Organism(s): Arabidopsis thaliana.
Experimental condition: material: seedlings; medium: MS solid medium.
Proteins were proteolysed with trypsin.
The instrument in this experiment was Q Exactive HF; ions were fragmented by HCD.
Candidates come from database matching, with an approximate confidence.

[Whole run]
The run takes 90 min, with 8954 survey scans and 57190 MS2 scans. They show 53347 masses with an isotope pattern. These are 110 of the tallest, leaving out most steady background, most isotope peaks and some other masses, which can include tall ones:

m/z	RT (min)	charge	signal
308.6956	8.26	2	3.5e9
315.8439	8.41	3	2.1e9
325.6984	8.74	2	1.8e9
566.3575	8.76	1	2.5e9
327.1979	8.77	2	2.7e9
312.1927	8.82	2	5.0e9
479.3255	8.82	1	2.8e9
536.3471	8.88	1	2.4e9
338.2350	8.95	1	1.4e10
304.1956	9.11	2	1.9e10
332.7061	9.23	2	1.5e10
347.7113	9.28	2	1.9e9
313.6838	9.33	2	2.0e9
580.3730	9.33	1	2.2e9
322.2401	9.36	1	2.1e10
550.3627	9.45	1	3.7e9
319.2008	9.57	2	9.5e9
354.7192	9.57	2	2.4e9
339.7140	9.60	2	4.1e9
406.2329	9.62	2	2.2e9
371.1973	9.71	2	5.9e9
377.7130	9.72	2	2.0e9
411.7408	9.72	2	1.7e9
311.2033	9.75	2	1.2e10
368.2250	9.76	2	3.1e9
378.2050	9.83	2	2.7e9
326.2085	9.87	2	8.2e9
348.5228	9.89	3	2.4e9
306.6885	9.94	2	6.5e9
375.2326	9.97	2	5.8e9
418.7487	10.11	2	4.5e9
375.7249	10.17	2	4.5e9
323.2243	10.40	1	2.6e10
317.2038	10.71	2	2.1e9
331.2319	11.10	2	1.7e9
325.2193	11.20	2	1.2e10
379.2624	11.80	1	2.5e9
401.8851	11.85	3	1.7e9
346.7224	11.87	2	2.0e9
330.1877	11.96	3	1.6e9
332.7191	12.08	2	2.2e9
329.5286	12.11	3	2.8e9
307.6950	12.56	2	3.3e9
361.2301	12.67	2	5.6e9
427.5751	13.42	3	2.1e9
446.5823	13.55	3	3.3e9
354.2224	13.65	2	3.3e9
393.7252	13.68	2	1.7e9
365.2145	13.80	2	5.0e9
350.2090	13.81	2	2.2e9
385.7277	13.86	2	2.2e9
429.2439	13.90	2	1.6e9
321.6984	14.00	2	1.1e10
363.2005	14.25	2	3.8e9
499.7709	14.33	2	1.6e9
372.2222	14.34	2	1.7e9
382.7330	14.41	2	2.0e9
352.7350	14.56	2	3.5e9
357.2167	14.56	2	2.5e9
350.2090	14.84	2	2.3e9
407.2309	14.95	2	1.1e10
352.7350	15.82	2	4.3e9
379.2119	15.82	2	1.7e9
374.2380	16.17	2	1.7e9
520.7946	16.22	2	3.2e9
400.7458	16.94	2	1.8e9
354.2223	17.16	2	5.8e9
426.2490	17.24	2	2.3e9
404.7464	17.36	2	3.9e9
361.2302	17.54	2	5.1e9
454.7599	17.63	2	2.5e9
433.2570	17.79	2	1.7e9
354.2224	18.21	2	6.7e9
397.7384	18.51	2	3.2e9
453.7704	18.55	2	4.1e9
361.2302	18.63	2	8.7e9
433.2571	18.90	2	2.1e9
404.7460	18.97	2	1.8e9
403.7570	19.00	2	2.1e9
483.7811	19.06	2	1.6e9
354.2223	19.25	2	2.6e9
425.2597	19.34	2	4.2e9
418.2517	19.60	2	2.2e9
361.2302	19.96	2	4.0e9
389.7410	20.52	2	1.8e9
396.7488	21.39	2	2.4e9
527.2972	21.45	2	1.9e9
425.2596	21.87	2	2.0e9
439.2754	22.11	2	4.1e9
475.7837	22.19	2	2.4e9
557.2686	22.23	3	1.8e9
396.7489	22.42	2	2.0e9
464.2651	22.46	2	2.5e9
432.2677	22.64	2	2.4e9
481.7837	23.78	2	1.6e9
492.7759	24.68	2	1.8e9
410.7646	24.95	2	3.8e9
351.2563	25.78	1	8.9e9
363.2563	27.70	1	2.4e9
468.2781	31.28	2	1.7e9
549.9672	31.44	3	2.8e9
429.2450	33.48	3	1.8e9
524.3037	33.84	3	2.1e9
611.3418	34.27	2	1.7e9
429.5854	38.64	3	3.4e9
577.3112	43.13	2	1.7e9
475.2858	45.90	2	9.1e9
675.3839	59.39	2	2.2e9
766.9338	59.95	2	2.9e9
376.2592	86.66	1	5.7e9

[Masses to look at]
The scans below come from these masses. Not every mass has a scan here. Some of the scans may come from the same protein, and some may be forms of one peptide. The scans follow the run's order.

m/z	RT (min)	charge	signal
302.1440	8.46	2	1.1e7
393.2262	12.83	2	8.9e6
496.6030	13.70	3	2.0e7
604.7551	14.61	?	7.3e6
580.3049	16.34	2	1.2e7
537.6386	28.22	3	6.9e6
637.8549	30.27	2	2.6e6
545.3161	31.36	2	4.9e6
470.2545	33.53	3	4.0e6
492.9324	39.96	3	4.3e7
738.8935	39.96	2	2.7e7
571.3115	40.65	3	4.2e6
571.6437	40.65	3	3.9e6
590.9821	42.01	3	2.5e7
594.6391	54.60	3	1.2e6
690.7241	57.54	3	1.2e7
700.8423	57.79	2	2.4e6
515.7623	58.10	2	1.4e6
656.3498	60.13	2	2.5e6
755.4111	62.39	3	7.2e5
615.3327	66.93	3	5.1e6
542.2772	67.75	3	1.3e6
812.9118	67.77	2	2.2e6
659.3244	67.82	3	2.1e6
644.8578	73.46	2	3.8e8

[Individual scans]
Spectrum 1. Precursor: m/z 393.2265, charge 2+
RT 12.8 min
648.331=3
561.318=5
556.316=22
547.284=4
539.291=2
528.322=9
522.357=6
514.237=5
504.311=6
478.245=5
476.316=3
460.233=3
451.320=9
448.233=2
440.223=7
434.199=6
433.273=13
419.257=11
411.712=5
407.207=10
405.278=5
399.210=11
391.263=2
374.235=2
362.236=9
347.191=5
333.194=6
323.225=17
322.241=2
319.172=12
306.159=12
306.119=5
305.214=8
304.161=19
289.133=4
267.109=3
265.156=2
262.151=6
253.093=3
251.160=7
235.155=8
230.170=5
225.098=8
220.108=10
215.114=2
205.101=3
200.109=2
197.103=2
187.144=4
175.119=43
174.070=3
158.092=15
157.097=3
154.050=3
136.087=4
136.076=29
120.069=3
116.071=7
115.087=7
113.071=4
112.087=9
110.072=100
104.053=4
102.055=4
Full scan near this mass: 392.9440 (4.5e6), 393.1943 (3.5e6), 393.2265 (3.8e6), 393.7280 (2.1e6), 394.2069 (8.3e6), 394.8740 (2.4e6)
Peptide candidates: unidentified

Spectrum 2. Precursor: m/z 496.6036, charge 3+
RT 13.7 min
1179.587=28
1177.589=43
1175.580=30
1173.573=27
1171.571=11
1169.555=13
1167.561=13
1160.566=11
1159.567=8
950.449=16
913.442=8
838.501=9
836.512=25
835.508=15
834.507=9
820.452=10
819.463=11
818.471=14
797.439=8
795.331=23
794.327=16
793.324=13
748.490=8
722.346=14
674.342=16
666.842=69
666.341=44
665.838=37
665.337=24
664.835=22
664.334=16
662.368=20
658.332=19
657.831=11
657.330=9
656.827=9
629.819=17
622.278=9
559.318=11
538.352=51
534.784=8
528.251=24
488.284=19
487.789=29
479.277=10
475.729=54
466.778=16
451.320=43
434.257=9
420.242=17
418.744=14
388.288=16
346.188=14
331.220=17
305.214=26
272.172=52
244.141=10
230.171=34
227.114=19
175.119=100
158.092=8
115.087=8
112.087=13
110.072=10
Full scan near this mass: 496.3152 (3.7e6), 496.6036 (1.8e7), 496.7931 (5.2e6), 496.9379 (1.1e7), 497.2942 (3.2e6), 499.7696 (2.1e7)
Peptide candidates: {"[+304.2071]-DRDSGDSK[+304.2071]": "good"}
Explained peaks:
- Imm-R-NH3, 112.09
- whole tag, 305.21
- b3^2, 346.19
- b1, 420.24
- y1, 451.32
- b6^2, 475.73
- y7^2, 534.78
- y2, 538.35
- b2-NH3, 559.32
- b3-NH3, 674.34
- y5, 797.44
- b6, 950.45

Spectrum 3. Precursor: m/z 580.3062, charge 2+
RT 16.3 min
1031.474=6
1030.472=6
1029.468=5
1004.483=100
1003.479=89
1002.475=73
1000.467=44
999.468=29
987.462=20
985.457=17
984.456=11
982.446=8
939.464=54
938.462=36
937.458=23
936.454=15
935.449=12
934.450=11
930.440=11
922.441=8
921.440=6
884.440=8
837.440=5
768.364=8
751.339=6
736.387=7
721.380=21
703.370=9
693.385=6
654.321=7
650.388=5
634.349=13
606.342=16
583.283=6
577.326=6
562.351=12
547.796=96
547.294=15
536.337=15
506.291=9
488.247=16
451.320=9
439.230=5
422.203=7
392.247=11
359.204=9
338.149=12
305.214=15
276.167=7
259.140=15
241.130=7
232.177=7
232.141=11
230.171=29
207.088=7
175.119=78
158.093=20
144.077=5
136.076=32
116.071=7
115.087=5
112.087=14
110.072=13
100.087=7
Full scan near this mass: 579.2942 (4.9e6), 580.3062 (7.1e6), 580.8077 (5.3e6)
Peptide candidates: {"[+304.2071]-SNAGSYTR": "firm"}
Explained peaks:
- Imm-R-NH3, 112.09
- Imm-Y, 136.08
- y1-NH3, 158.09
- y1, 175.12
- y2-NH3, 259.14
- y2, 276.17
- whole tag, 305.21
- b1, 392.25
- y3-NH3, 422.20
- y3, 439.23
- b2, 506.29
- b3, 577.33
- y5, 583.28
- b4, 634.35
- y6, 654.32
- a5, 693.39
- b5-H2O, 703.37
- b5, 721.38
- y7-NH3, 751.34
- y7, 768.36
- b6, 884.44

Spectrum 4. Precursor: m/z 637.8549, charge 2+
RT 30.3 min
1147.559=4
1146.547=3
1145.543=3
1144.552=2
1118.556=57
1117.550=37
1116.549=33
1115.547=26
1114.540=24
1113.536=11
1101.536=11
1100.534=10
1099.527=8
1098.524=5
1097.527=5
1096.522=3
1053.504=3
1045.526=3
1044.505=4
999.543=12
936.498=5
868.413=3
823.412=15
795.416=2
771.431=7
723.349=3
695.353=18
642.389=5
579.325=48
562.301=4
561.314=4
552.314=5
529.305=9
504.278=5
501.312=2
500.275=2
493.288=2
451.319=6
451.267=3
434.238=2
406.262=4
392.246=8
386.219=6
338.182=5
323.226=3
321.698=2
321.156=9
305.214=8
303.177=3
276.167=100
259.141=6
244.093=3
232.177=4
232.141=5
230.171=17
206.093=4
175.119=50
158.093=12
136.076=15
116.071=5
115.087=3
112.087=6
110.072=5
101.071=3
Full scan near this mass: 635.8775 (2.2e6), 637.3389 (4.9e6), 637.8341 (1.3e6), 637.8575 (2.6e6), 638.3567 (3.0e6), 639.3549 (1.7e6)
Peptide candidates: {"[+304.2071]-SHLEIDTR": "firm"}
Explained peaks:
- Imm-H, 110.07
- Imm-R-NH3, 112.09
- y1-NH3, 158.09
- y1, 175.12
- y2-NH3, 259.14
- y2, 276.17
- whole tag, 305.21
- b4^2, 386.22
- b1, 392.25
- b6^2, 500.28
- a2, 501.31
- y4, 504.28
- b2, 529.31
- b3, 642.39
- b4, 771.43
- b6, 999.54
Another precursor seems to contribute: [+304.2071]-TSSDQLYR (2+), giving y2 338.18, y3 451.27, y4 579.33, b4 695.35, b5 823.41, y7 868.41, b6 936.50

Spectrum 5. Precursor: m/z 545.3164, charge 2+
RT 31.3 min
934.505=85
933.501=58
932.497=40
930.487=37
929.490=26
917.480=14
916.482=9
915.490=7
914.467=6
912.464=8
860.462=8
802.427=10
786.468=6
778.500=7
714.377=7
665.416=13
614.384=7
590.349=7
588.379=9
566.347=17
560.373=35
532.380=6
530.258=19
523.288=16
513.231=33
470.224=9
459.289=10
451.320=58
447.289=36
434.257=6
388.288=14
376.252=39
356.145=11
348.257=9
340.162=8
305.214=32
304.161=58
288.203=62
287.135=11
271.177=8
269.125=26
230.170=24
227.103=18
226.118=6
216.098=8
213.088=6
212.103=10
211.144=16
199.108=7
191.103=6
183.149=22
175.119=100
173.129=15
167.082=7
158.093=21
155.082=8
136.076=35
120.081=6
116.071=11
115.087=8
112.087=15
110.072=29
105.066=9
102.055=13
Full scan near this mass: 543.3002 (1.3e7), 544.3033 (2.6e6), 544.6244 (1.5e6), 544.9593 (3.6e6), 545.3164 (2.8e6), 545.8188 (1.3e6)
Peptide candidates: {"[+304.2071]-AALPEER": "good"}
Explained peaks:
- Imm-E, 102.06
- Imm-R-NH3, 112.09
- y1-NH3, 158.09
- y1, 175.12
- y2-NH3, 287.14
- y2, 304.16
- whole tag, 305.21
- a1, 348.26
- int. PEE, 356.15
- b1, 376.25
- b2, 447.29
- y4-NH3, 513.23
- y4, 530.26
- a3, 532.38
- b3, 560.37
- y6, 714.38
- b5, 786.47

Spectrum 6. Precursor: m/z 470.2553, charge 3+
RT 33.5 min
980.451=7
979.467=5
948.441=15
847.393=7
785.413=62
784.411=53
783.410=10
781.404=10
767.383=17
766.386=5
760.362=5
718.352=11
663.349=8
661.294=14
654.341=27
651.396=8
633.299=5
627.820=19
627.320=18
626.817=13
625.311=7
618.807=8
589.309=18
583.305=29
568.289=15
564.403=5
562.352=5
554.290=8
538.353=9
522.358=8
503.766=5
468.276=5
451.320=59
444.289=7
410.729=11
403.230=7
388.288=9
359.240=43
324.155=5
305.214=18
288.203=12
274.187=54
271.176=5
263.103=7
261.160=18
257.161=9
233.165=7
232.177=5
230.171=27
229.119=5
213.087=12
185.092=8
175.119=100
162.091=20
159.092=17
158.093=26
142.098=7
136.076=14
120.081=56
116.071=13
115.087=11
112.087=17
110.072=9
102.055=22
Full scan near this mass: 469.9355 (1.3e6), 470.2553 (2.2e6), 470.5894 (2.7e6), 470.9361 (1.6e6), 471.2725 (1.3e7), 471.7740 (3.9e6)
Peptide candidates: {"[+304.2071]-RTEEWEVR": "firm"}
Explained peaks:
- Imm-E, 102.06
- Imm-R-NH3, 112.09
- y1-NH3, 158.09
- Imm-W, 159.09
- y1, 175.12
- y2-NH3, 257.16
- y2, 274.19
- whole tag, 305.21
- y3, 403.23
- b4^2, 410.73
- b5^2, 503.77
- b6^2, 568.29
- y4, 589.31
- y5, 718.35
- y6, 847.39
- y7, 948.44

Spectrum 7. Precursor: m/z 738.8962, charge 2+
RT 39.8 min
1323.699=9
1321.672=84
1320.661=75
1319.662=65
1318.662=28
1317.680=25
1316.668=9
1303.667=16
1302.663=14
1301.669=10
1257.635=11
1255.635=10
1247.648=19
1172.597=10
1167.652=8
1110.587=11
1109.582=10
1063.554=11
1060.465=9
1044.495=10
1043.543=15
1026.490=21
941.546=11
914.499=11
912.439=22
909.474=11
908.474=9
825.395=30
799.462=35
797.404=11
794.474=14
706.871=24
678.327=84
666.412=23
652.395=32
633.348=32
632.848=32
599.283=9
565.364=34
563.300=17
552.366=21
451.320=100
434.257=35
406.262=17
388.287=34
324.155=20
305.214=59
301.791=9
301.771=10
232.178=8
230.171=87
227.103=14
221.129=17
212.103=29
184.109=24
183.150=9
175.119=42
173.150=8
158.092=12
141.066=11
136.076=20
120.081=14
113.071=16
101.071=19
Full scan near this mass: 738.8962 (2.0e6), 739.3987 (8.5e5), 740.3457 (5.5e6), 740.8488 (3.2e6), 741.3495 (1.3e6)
Peptide candidates: {"[+304.2071]-EEDFSNK[+304.2071]": "firm"}
Explained peaks:
- Imm-F, 120.08
- whole tag, 305.21
- a1, 406.26
- b1, 434.26
- y1, 451.32
- b2, 563.30
- y2, 565.36
- y3, 652.40
- b3, 678.33
- a4, 797.40
- y4, 799.46
- b4, 825.40
- y5, 914.50
- y6, 1043.54

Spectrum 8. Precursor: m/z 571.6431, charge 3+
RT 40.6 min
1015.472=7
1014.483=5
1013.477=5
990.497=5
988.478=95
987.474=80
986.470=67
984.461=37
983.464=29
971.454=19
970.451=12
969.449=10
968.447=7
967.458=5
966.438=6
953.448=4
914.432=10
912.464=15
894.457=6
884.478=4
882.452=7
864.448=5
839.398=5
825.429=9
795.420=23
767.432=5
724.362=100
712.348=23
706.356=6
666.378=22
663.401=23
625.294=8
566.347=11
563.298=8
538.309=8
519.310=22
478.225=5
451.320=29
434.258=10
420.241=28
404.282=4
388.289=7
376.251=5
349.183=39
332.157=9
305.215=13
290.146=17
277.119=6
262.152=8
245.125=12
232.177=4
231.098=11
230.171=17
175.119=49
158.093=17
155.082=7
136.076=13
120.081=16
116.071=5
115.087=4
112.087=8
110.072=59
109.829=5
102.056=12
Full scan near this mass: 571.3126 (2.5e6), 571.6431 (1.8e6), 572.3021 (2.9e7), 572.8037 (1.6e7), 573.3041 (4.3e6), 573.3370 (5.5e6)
Peptide candidates: {"[+304.2071]-EYDLSHPDK[+304.2071] at M+1": "good"}
Explained peaks:
- Imm-E, 102.06
- Imm-H, 110.07
- Imm-Y, 136.08
- whole tag, 305.22
- b1, 434.26
- y1, 451.32
- y2, 566.35
- y3, 663.40
- b3, 712.35
- b4, 825.43
- b5-H2O, 894.46
- b5, 912.46

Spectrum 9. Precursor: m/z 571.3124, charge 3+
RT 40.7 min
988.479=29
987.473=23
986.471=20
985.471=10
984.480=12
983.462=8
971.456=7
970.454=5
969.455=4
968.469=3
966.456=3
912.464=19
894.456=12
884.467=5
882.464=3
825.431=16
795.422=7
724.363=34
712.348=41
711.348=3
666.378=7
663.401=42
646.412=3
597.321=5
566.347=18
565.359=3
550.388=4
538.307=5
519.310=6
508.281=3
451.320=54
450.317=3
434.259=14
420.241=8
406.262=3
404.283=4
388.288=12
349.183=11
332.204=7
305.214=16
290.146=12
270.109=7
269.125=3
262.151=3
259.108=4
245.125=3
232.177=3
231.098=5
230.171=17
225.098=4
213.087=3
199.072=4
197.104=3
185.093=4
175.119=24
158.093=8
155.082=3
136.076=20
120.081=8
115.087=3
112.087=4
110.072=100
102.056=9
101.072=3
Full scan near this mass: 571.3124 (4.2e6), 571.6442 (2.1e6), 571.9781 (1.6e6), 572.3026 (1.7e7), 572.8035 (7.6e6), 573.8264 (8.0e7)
Peptide candidates: {"[+304.2071]-EYDLSHPDK[+304.2071]": "firm"}
Explained peaks:
- Imm-E, 102.06
- Imm-H, 110.07
- Imm-Y, 136.08
- int. PD-CO, 185.09
- int. SH-CO, 197.10
- int. PD, 213.09
- int. SH, 225.10
- whole tag, 305.21
- y3^2, 332.20
- a1, 406.26
- b1, 434.26
- y1, 451.32
- y2, 566.35
- b2, 597.32
- y3, 663.40
- b3, 712.35
- b4, 825.43
- a5, 884.47
- b5-H2O, 894.46
- b5, 912.46
Another precursor seems to contribute: [+304.2071]-DVFESSR (2+), giving y1 175.12, y2 262.15, y3 349.18, b2 519.31, b3 666.38, y6 724.36, b4 795.42

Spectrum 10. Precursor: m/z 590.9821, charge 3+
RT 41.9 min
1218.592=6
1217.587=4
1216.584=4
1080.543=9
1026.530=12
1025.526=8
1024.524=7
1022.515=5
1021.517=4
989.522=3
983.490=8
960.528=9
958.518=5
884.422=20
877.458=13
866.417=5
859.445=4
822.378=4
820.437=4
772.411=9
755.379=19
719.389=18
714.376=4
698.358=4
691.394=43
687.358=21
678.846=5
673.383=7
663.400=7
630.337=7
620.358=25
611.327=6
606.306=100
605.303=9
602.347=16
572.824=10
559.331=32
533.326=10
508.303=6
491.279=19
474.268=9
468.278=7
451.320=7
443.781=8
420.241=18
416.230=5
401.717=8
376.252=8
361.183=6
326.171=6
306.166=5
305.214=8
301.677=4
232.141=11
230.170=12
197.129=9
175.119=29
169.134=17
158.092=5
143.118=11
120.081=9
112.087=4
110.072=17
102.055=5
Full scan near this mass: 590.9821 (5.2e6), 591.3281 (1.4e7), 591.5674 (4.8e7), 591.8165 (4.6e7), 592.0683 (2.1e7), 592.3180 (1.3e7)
Peptide candidates: {"[+304.2071]-DLSAPVEGSHLEGR": "firm"}
Explained peaks:
- Imm-E, 102.06
- Imm-H, 110.07
- Imm-R-NH3, 112.09
- y1-NH3, 158.09
- y1, 175.12
- y2, 232.14
- whole tag, 305.21
- y5^2, 306.17
- int. PVE, 326.17
- y3, 361.18
- b1, 420.24
- y4, 474.27
- b2, 533.33
- b3-H2O, 602.35
- y5, 611.33
- b3, 620.36
- a4, 663.40
- b4-H2O, 673.38
- b4, 691.39
- y6, 698.36
- y7, 755.38
- y8-H2O, 866.42
- y8, 884.42
- y9, 983.49
- y10, 1080.54
Another precursor seems to contribute: [+304.2071]-ADDLTGINDEEHAAK[+304.2071]R (4+), giving b2 491.28, b3 606.31, b4 719.39, b5 820.44, b6 877.46

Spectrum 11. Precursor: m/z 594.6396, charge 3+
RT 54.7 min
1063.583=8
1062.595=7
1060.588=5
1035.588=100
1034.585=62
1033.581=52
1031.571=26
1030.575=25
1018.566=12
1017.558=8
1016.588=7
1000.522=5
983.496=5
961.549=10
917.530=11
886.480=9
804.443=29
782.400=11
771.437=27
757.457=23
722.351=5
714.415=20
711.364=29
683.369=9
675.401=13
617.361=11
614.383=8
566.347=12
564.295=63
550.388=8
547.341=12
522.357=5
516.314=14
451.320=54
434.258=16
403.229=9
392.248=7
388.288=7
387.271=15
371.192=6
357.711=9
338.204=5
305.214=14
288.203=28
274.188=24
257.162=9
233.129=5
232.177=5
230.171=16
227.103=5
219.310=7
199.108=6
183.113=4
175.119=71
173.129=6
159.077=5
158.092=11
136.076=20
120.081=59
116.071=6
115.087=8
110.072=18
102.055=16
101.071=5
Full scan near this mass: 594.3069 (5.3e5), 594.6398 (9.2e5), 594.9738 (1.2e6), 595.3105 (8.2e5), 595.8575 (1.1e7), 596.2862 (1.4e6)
Peptide candidates: {"[+304.2071]-SGDFANN[+0.9840]GPTLEVR": "good", "[+304.2071]-SGDFAN[+0.9840]NGPTLEVR": "speculative"}
Explained peaks (first sequence):
- Imm-E, 102.06
- Imm-F, 120.08
- y1-NH3, 158.09
- y1, 175.12
- y2-NH3, 257.16
- y2, 274.19
- whole tag, 305.21
- y6^2, 357.71
- b1, 392.25
- y3, 403.23
- y4, 516.31
- b3, 564.30
- y5, 617.36
- a4, 683.37
- b4, 711.36
- y6, 714.42
- y7, 771.44
- b5, 782.40

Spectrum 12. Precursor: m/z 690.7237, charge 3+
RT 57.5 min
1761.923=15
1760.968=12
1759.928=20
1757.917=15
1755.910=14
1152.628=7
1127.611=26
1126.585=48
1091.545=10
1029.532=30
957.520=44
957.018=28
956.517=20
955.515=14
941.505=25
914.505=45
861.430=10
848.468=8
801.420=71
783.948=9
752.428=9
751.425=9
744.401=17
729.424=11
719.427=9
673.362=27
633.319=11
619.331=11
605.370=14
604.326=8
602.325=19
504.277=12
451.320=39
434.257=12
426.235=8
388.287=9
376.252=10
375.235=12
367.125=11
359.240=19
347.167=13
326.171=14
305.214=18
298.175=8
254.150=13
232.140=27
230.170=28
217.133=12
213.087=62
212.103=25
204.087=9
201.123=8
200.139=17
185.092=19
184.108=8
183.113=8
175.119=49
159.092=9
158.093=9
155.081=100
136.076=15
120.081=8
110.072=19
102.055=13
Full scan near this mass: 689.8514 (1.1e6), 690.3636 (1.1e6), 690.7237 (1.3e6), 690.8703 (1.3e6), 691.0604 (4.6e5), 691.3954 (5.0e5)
Peptide candidates: {"[+304.2071]-EK[+304.2071]LTEVEEESIR": "good"}
Explained peaks:
- Imm-E, 102.06
- y1-NH3, 158.09
- y1, 175.12
- whole tag, 305.21
- y3, 375.24
- b1, 434.26
- y4, 504.28
- b5^2, 605.37
- y5, 633.32
- b7^2, 719.43
- b8^2, 783.95
- b9^2, 848.47
- y7, 861.43

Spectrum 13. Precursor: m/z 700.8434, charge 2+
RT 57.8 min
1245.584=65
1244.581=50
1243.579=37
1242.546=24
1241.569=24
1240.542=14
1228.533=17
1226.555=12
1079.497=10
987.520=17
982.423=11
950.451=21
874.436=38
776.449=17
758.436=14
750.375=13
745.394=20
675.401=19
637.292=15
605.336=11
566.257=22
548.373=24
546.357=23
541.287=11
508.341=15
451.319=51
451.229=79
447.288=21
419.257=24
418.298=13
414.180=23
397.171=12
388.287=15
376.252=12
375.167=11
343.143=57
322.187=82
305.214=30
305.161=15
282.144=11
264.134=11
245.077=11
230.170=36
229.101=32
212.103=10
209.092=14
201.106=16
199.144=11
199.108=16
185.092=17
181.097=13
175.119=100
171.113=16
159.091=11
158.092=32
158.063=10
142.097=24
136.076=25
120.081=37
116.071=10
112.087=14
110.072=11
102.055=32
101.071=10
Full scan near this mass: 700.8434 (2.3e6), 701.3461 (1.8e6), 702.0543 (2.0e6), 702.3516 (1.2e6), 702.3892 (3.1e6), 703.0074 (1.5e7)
Peptide candidates: {"[+304.2071]-NWTEDEFR": "firm"}
Explained peaks:
- Imm-E, 102.06
- Imm-R-NH3, 112.09
- Imm-F, 120.08
- y1-NH3, 158.09
- Imm-W, 159.09
- y1, 175.12
- y2-NH3, 305.16
- whole tag, 305.21
- y2, 322.19
- b1, 419.26
- y3, 451.23
- y4, 566.26
- b2, 605.34
- b5, 950.45
- y7, 982.42
- b6, 1079.50
- b7, 1226.56

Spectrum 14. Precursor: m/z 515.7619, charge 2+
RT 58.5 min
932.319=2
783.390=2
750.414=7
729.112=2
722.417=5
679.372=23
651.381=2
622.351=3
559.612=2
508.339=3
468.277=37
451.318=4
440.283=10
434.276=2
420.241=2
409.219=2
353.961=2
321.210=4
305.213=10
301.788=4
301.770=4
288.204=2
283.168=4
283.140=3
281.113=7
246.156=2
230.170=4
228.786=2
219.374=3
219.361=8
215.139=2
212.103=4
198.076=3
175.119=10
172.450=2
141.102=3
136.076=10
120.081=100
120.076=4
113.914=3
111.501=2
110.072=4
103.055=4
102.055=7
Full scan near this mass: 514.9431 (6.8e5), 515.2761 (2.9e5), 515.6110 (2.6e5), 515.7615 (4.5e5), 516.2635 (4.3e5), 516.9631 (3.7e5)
Peptide candidates: {"[+304.2071]-YPGGAFD": "fair"}
Explained peaks:
- Imm-F, 120.08
- Imm-Y, 136.08
- int. PGG, 212.10
- y2, 281.11
- int. PGGA, 283.14
- whole tag, 305.21
- a1, 440.28
- b1, 468.28
- b3, 622.35
- a4, 651.38
- b4, 679.37
- a5, 722.42
- b5, 750.41

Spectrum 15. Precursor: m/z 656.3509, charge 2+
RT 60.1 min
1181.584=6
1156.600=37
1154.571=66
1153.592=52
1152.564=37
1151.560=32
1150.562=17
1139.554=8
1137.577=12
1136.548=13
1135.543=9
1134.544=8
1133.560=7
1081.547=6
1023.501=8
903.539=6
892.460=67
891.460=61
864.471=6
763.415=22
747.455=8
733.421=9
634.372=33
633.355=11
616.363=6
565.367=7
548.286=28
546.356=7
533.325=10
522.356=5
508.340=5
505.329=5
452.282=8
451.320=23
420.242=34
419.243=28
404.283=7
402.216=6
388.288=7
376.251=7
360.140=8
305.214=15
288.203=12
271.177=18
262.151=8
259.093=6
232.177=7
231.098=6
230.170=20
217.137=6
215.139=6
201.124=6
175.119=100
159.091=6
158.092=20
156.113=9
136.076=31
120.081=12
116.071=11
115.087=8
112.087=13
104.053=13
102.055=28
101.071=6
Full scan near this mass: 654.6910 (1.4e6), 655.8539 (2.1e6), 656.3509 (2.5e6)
Peptide candidates: {"[+304.2071]-DLTEEMLR at M+1": "firm"}
Explained peaks:
- Imm-E, 102.06
- Imm-M, 104.05
- Imm-R-NH3, 112.09
- y1-NH3, 158.09
- y1, 175.12
- int. LT, 215.14
- int. TE, 231.10
- int. EE, 259.09
- y2-NH3, 271.18
- y2, 288.20
- whole tag, 305.21
- int. TEE, 360.14
- y3-NH3, 402.22
- y3, 419.24
- b1, 420.24
- a2, 505.33
- b2, 533.33
- y4, 548.29
- b3-H2O, 616.36
- b3, 634.37
- b4, 763.42
- y7, 891.46
- b5, 892.46
- b6, 1023.50

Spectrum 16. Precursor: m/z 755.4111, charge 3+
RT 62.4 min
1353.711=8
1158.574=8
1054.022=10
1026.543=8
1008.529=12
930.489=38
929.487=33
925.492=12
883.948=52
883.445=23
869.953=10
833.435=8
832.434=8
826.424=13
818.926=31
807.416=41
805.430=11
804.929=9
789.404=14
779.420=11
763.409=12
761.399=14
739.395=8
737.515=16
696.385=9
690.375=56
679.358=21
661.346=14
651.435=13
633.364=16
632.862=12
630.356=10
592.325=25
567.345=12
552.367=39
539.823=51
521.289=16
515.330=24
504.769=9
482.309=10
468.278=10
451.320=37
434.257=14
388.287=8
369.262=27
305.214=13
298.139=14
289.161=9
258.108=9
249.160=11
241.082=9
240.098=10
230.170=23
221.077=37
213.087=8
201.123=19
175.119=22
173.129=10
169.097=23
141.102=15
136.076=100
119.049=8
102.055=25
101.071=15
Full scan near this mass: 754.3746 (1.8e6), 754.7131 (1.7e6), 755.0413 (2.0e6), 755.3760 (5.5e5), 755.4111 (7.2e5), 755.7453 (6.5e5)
Peptide candidates: {"[+304.2071]-YVN[+0.9840]GSVTVETEEVTK[+304.2071]": "firm"}
Explained peaks:
- Imm-E, 102.06
- Imm-Y, 136.08
- whole tag, 305.21
- y1, 451.32
- b1, 468.28
- y2, 552.37
- b2, 567.35
- y3, 651.44
- b4, 739.40
- y11^2, 763.41
- b5, 826.42
- b6, 925.49
- b7-H2O, 1008.53
- b7, 1026.54

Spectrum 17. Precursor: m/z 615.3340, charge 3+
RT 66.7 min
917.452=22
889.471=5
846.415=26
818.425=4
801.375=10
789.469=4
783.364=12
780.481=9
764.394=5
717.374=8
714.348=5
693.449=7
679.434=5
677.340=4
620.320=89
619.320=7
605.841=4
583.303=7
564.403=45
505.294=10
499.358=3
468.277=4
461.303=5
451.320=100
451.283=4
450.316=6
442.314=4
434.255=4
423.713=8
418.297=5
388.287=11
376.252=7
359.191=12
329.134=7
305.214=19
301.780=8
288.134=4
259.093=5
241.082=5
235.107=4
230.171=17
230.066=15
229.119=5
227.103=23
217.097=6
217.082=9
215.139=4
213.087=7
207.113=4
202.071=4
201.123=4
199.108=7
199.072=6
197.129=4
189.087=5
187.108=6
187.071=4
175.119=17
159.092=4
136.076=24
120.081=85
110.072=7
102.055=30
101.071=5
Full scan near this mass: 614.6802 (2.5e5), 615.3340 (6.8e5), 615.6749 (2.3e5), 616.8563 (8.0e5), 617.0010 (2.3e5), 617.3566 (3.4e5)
Peptide candidates: {"[+304.2071]-AEDPEAFSELK[+304.2071]": "firm"}
Explained peaks:
- Imm-E, 102.06
- Imm-F, 120.08
- int. SE-CO, 189.09
- int. SE-H2O, 199.07
- int. PE-CO, 199.11
- int. FS-CO, 207.11
- int. DP, 213.09
- int. SE, 217.08
- int. FS-H2O, 217.10
- int. PE, 227.10
- int. FS, 235.11
- whole tag, 305.21
- b1, 376.25
- y1, 451.32
- b2, 505.29
- y2, 564.40
- b3, 620.32
- y3, 693.45
- b4, 717.37
- y4, 780.48
- a5, 818.43
- b5, 846.42
- b6, 917.45

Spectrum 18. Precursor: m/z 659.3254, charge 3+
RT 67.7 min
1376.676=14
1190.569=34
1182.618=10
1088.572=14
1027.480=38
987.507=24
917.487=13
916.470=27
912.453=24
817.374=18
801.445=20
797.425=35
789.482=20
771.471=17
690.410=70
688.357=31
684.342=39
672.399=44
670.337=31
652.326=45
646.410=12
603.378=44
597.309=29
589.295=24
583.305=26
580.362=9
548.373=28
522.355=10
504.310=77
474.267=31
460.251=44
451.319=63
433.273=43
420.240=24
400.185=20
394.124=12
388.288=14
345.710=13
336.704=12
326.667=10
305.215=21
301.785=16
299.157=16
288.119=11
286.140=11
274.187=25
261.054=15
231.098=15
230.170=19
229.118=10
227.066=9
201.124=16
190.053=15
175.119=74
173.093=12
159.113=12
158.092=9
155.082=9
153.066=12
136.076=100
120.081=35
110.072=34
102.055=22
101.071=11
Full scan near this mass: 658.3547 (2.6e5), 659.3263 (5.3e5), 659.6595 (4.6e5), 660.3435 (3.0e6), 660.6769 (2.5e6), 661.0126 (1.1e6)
Peptide candidates: {"[+304.2071]-DYSM[+15.9949]ATADIVDAEVR": "firm"}
Explained peaks:
- Imm-E, 102.06
- Imm-Y, 136.08
- y1-NH3, 158.09
- y1, 175.12
- y2, 274.19
- int. VDA, 286.14
- int. TAD, 288.12
- whole tag, 305.22
- b1, 420.24
- y4, 474.27
- b2, 583.31
- y5, 589.30
- b3-H2O, 652.33
- b3, 670.34
- y6, 688.36
- y7, 801.45
- b4, 817.37
- y8, 916.47
- y9, 987.51
- y10, 1088.57

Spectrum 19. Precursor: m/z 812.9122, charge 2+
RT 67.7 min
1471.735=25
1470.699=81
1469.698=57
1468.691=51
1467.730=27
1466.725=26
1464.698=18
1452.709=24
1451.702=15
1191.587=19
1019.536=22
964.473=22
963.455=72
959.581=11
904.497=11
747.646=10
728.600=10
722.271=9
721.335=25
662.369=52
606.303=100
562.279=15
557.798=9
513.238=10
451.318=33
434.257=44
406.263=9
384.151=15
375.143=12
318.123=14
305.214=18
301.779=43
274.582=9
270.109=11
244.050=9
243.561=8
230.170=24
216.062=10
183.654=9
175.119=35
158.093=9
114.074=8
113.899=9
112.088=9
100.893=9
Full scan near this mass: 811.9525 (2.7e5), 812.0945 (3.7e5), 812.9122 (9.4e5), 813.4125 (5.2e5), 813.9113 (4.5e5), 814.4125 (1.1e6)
Peptide candidates: {"[+304.2071]-EIDIEDTLGC[+57.0215]R": "firm"}
Explained peaks:
- Imm-R-NH3, 112.09
- y1-NH3, 158.09
- y1, 175.12
- whole tag, 305.21
- y2-NH3, 318.12
- y3-NH3, 375.14
- a1, 406.26
- b1, 434.26
- y5, 606.30
- b3, 662.37
- y6, 721.34
- b5, 904.50
- y8, 963.46

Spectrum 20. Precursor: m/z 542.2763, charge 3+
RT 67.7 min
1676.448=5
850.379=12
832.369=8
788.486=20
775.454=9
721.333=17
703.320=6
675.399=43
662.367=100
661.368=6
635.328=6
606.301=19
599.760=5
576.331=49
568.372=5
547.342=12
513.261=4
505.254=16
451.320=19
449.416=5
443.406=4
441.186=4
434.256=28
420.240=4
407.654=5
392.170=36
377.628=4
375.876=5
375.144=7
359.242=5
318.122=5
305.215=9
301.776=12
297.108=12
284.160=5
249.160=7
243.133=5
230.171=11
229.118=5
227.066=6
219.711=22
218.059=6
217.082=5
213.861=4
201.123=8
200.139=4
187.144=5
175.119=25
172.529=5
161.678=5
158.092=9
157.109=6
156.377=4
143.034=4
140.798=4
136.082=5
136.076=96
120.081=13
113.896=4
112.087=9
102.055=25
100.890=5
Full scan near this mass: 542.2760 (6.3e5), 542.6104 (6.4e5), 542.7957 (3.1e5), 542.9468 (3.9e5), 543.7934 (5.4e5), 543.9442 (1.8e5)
Same neutral mass as scan 19, at another charge and at about the same time. The peaks in common include that scan's b1, b3, y1, y5 and y6.
Peptide candidates: {"[+304.2071]-EIDIEDTLGC[+57.0215]R": "firm"}
Explained peaks:
- Imm-E, 102.06
- Imm-R-NH3, 112.09
- y1-H2O, 157.11
- y1-NH3, 158.09
- y1, 175.12
- whole tag, 305.22
- y2-NH3, 318.12
- y3-NH3, 375.14
- y3, 392.17
- b1, 434.26
- y4, 505.25
- b2, 547.34
- y5, 606.30
- b3, 662.37
- y6-H2O, 703.32
- y6, 721.33
- b4, 775.45
- y7-H2O, 832.37
- y7, 850.38

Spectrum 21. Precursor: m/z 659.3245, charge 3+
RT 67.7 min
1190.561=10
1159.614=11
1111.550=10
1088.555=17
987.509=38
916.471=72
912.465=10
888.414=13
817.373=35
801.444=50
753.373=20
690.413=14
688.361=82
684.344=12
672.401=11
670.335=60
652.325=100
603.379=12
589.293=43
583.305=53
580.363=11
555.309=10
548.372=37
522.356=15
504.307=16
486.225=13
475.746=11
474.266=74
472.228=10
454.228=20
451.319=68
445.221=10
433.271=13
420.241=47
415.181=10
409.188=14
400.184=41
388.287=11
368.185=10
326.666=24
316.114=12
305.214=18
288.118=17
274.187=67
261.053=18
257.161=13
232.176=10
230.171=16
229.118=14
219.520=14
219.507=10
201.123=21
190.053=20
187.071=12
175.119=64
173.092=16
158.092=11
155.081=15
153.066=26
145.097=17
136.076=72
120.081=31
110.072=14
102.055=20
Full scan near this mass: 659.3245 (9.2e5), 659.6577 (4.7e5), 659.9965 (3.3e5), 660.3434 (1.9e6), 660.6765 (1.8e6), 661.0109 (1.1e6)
Same precursor as scan 18 and at about the same time. The peaks in common include that scan's y2, y4, y5, y6, y7, y8, y9 and y10.
Peptide candidates: {"[+304.2071]-DYSM[+15.9949]ATADIVDAEVR": "firm"}
Explained peaks:
- Imm-E, 102.06
- Imm-Y, 136.08
- int. AT-CO, 145.10
- int. AT-H2O, 155.08
- y1-NH3, 158.09
- int. AT, 173.09
- y1, 175.12
- int. AD, 187.07
- int. DI-CO, 201.12
- int. DI, 229.12
- y2-NH3, 257.16
- y2, 274.19
- int. TAD, 288.12
- whole tag, 305.21
- int. DAE, 316.11
- int. VDAE, 415.18
- b1, 420.24
- y4, 474.27
- a2, 555.31
- b2, 583.31
- y5, 589.29
- b3-H2O, 652.33
- b3, 670.34
- y6, 688.36
- b4-CH4SO, 753.37
- y7, 801.44
- b4, 817.37
- b5, 888.41
- y8, 916.47
- y9, 987.51
- y10, 1088.56

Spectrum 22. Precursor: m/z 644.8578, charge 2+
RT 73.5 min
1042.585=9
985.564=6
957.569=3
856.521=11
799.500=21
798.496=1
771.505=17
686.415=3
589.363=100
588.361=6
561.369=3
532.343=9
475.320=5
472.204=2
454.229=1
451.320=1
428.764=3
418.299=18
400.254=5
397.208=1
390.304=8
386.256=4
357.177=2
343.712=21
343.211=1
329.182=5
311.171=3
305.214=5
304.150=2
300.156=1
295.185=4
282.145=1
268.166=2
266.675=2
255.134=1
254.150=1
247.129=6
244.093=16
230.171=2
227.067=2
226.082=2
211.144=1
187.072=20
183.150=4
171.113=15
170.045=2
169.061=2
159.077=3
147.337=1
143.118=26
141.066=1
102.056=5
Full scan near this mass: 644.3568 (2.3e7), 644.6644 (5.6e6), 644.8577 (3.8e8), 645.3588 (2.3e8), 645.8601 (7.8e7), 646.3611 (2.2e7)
Peptide candidates: {"[+304.2071]-IGGGPLGEGLD": "firm"}
Explained peaks:
- Imm-E, 102.06
- int. LG-CO, 143.12
- int. GE-CO, 159.08
- int. GE-H2O, 169.06
- int. LG, 171.11
- int. PL-CO, 183.15
- int. GE, 187.07
- int. PL, 211.14
- int. GEG-H2O, 226.08
- int. GEG, 244.09
- y2, 247.13
- int. GPL, 268.17
- int. LGE-H2O, 282.15
- int. LGE, 300.16
- y3, 304.15
- whole tag, 305.21
- int. LGEG, 357.18
- a1, 390.30
- int. PLGE, 397.21
- b1, 418.30
- int. PLGEG, 454.23
- y5-H2O, 472.20
- b2, 475.32
- b3, 532.34
- a4, 561.37
- b4, 589.36
- b5, 686.42
- a6, 771.51
- b6, 799.50
- b7, 856.52
- a8, 957.57
- b8, 985.56
- b9, 1042.59

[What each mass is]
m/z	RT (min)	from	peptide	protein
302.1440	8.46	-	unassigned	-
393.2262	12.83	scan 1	unassigned	-
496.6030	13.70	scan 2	[+304.2071]-DRDSGDSK[+304.2071]	LIF2
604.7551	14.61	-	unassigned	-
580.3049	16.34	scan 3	[+304.2071]-SNAGSYTR	hypothetical protein (A0A7G2F6T4)
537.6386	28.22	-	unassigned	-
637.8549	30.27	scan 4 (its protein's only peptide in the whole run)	[+304.2071]-SHLEIDTR	UAH (rests on one peptide)
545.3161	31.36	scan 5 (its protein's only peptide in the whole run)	[+304.2071]-AALPEER	APEM9 (rests on one peptide)
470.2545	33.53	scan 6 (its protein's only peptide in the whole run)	[+304.2071]-RTEEWEVR	CLC-A (or a close relative) (rests on one peptide)
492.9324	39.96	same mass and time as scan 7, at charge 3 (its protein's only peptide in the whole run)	[+304.2071]-EEDFSNK[+304.2071]	GSTU20 (rests on one peptide)
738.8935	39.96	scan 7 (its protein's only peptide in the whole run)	[+304.2071]-EEDFSNK[+304.2071]	GSTU20 (rests on one peptide)
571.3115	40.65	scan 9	[+304.2071]-EYDLSHPDK[+304.2071]	hypothetical protein (A0A7G2F6T4)
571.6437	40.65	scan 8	[+304.2071]-EYDLSHPDK[+304.2071] at M+1	hypothetical protein (A0A7G2F6T4)
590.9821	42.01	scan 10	[+304.2071]-DLSAPVEGSHLEGR	hypothetical protein (A0A7G2F6T4)
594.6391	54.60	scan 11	[+304.2071]-SGDFANN[+0.9840]GPTLEVR	hypothetical protein (A0A7G2F6T4)
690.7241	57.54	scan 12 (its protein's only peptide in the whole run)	[+304.2071]-EK[+304.2071]LTEVEEESIR	CLPF (rests on one peptide)
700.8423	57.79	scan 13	[+304.2071]-NWTEDEFR	LIF2
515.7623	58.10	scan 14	[+304.2071]-YPGGAFD (uncertain)	LHCB2.4 (or a close relative), if the peptide is right
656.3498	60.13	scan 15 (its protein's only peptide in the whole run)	[+304.2071]-DLTEEMLR at M+1	MICU (rests on one peptide)
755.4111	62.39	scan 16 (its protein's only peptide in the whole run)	[+304.2071]-YVN[+0.9840]GSVTVETEEVTK[+304.2071]	ABC1K8 (rests on one peptide)
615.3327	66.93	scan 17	[+304.2071]-AEDPEAFSELK[+304.2071]	LHCB2.4 (or a close relative)
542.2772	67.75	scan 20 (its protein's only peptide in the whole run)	[+304.2071]-EIDIEDTLGC[+57.0215]R	MURE (rests on one peptide)
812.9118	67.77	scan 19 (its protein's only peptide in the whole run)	[+304.2071]-EIDIEDTLGC[+57.0215]R	MURE (rests on one peptide)
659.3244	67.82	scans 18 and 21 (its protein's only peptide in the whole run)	[+304.2071]-DYSM[+15.9949]ATADIVDAEVR	FTSH1 (rests on one peptide)
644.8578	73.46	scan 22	[+304.2071]-IGGGPLGEGLD	LHCB2.4 (or a close relative)

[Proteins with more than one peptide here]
- Scans 2 and 13: 2 peptides of Heterogeneous nuclear ribonucleoprotein Q (LIF2, Q9ASP6). These scans cover residues 150-157 and 206-213 of its 495 residues.
- Scans 3, 8, 9, 10 and 11: 4 peptides of hypothetical protein (AT9943_LOCUS18664, A0A7G2F6T4). These scans cover residues 247-254, 324-337 and 583-605 of its 966 residues.
- Scans 17 and 22: 2 peptides of Chlorophyll a-b binding protein 2.4, chloroplastic (LHCB2.4, Q9XF87). These scans cover residues 177-187 and 201-211 of its 266 residues. Each could also come from a close relative. Scan 14 may belong here too.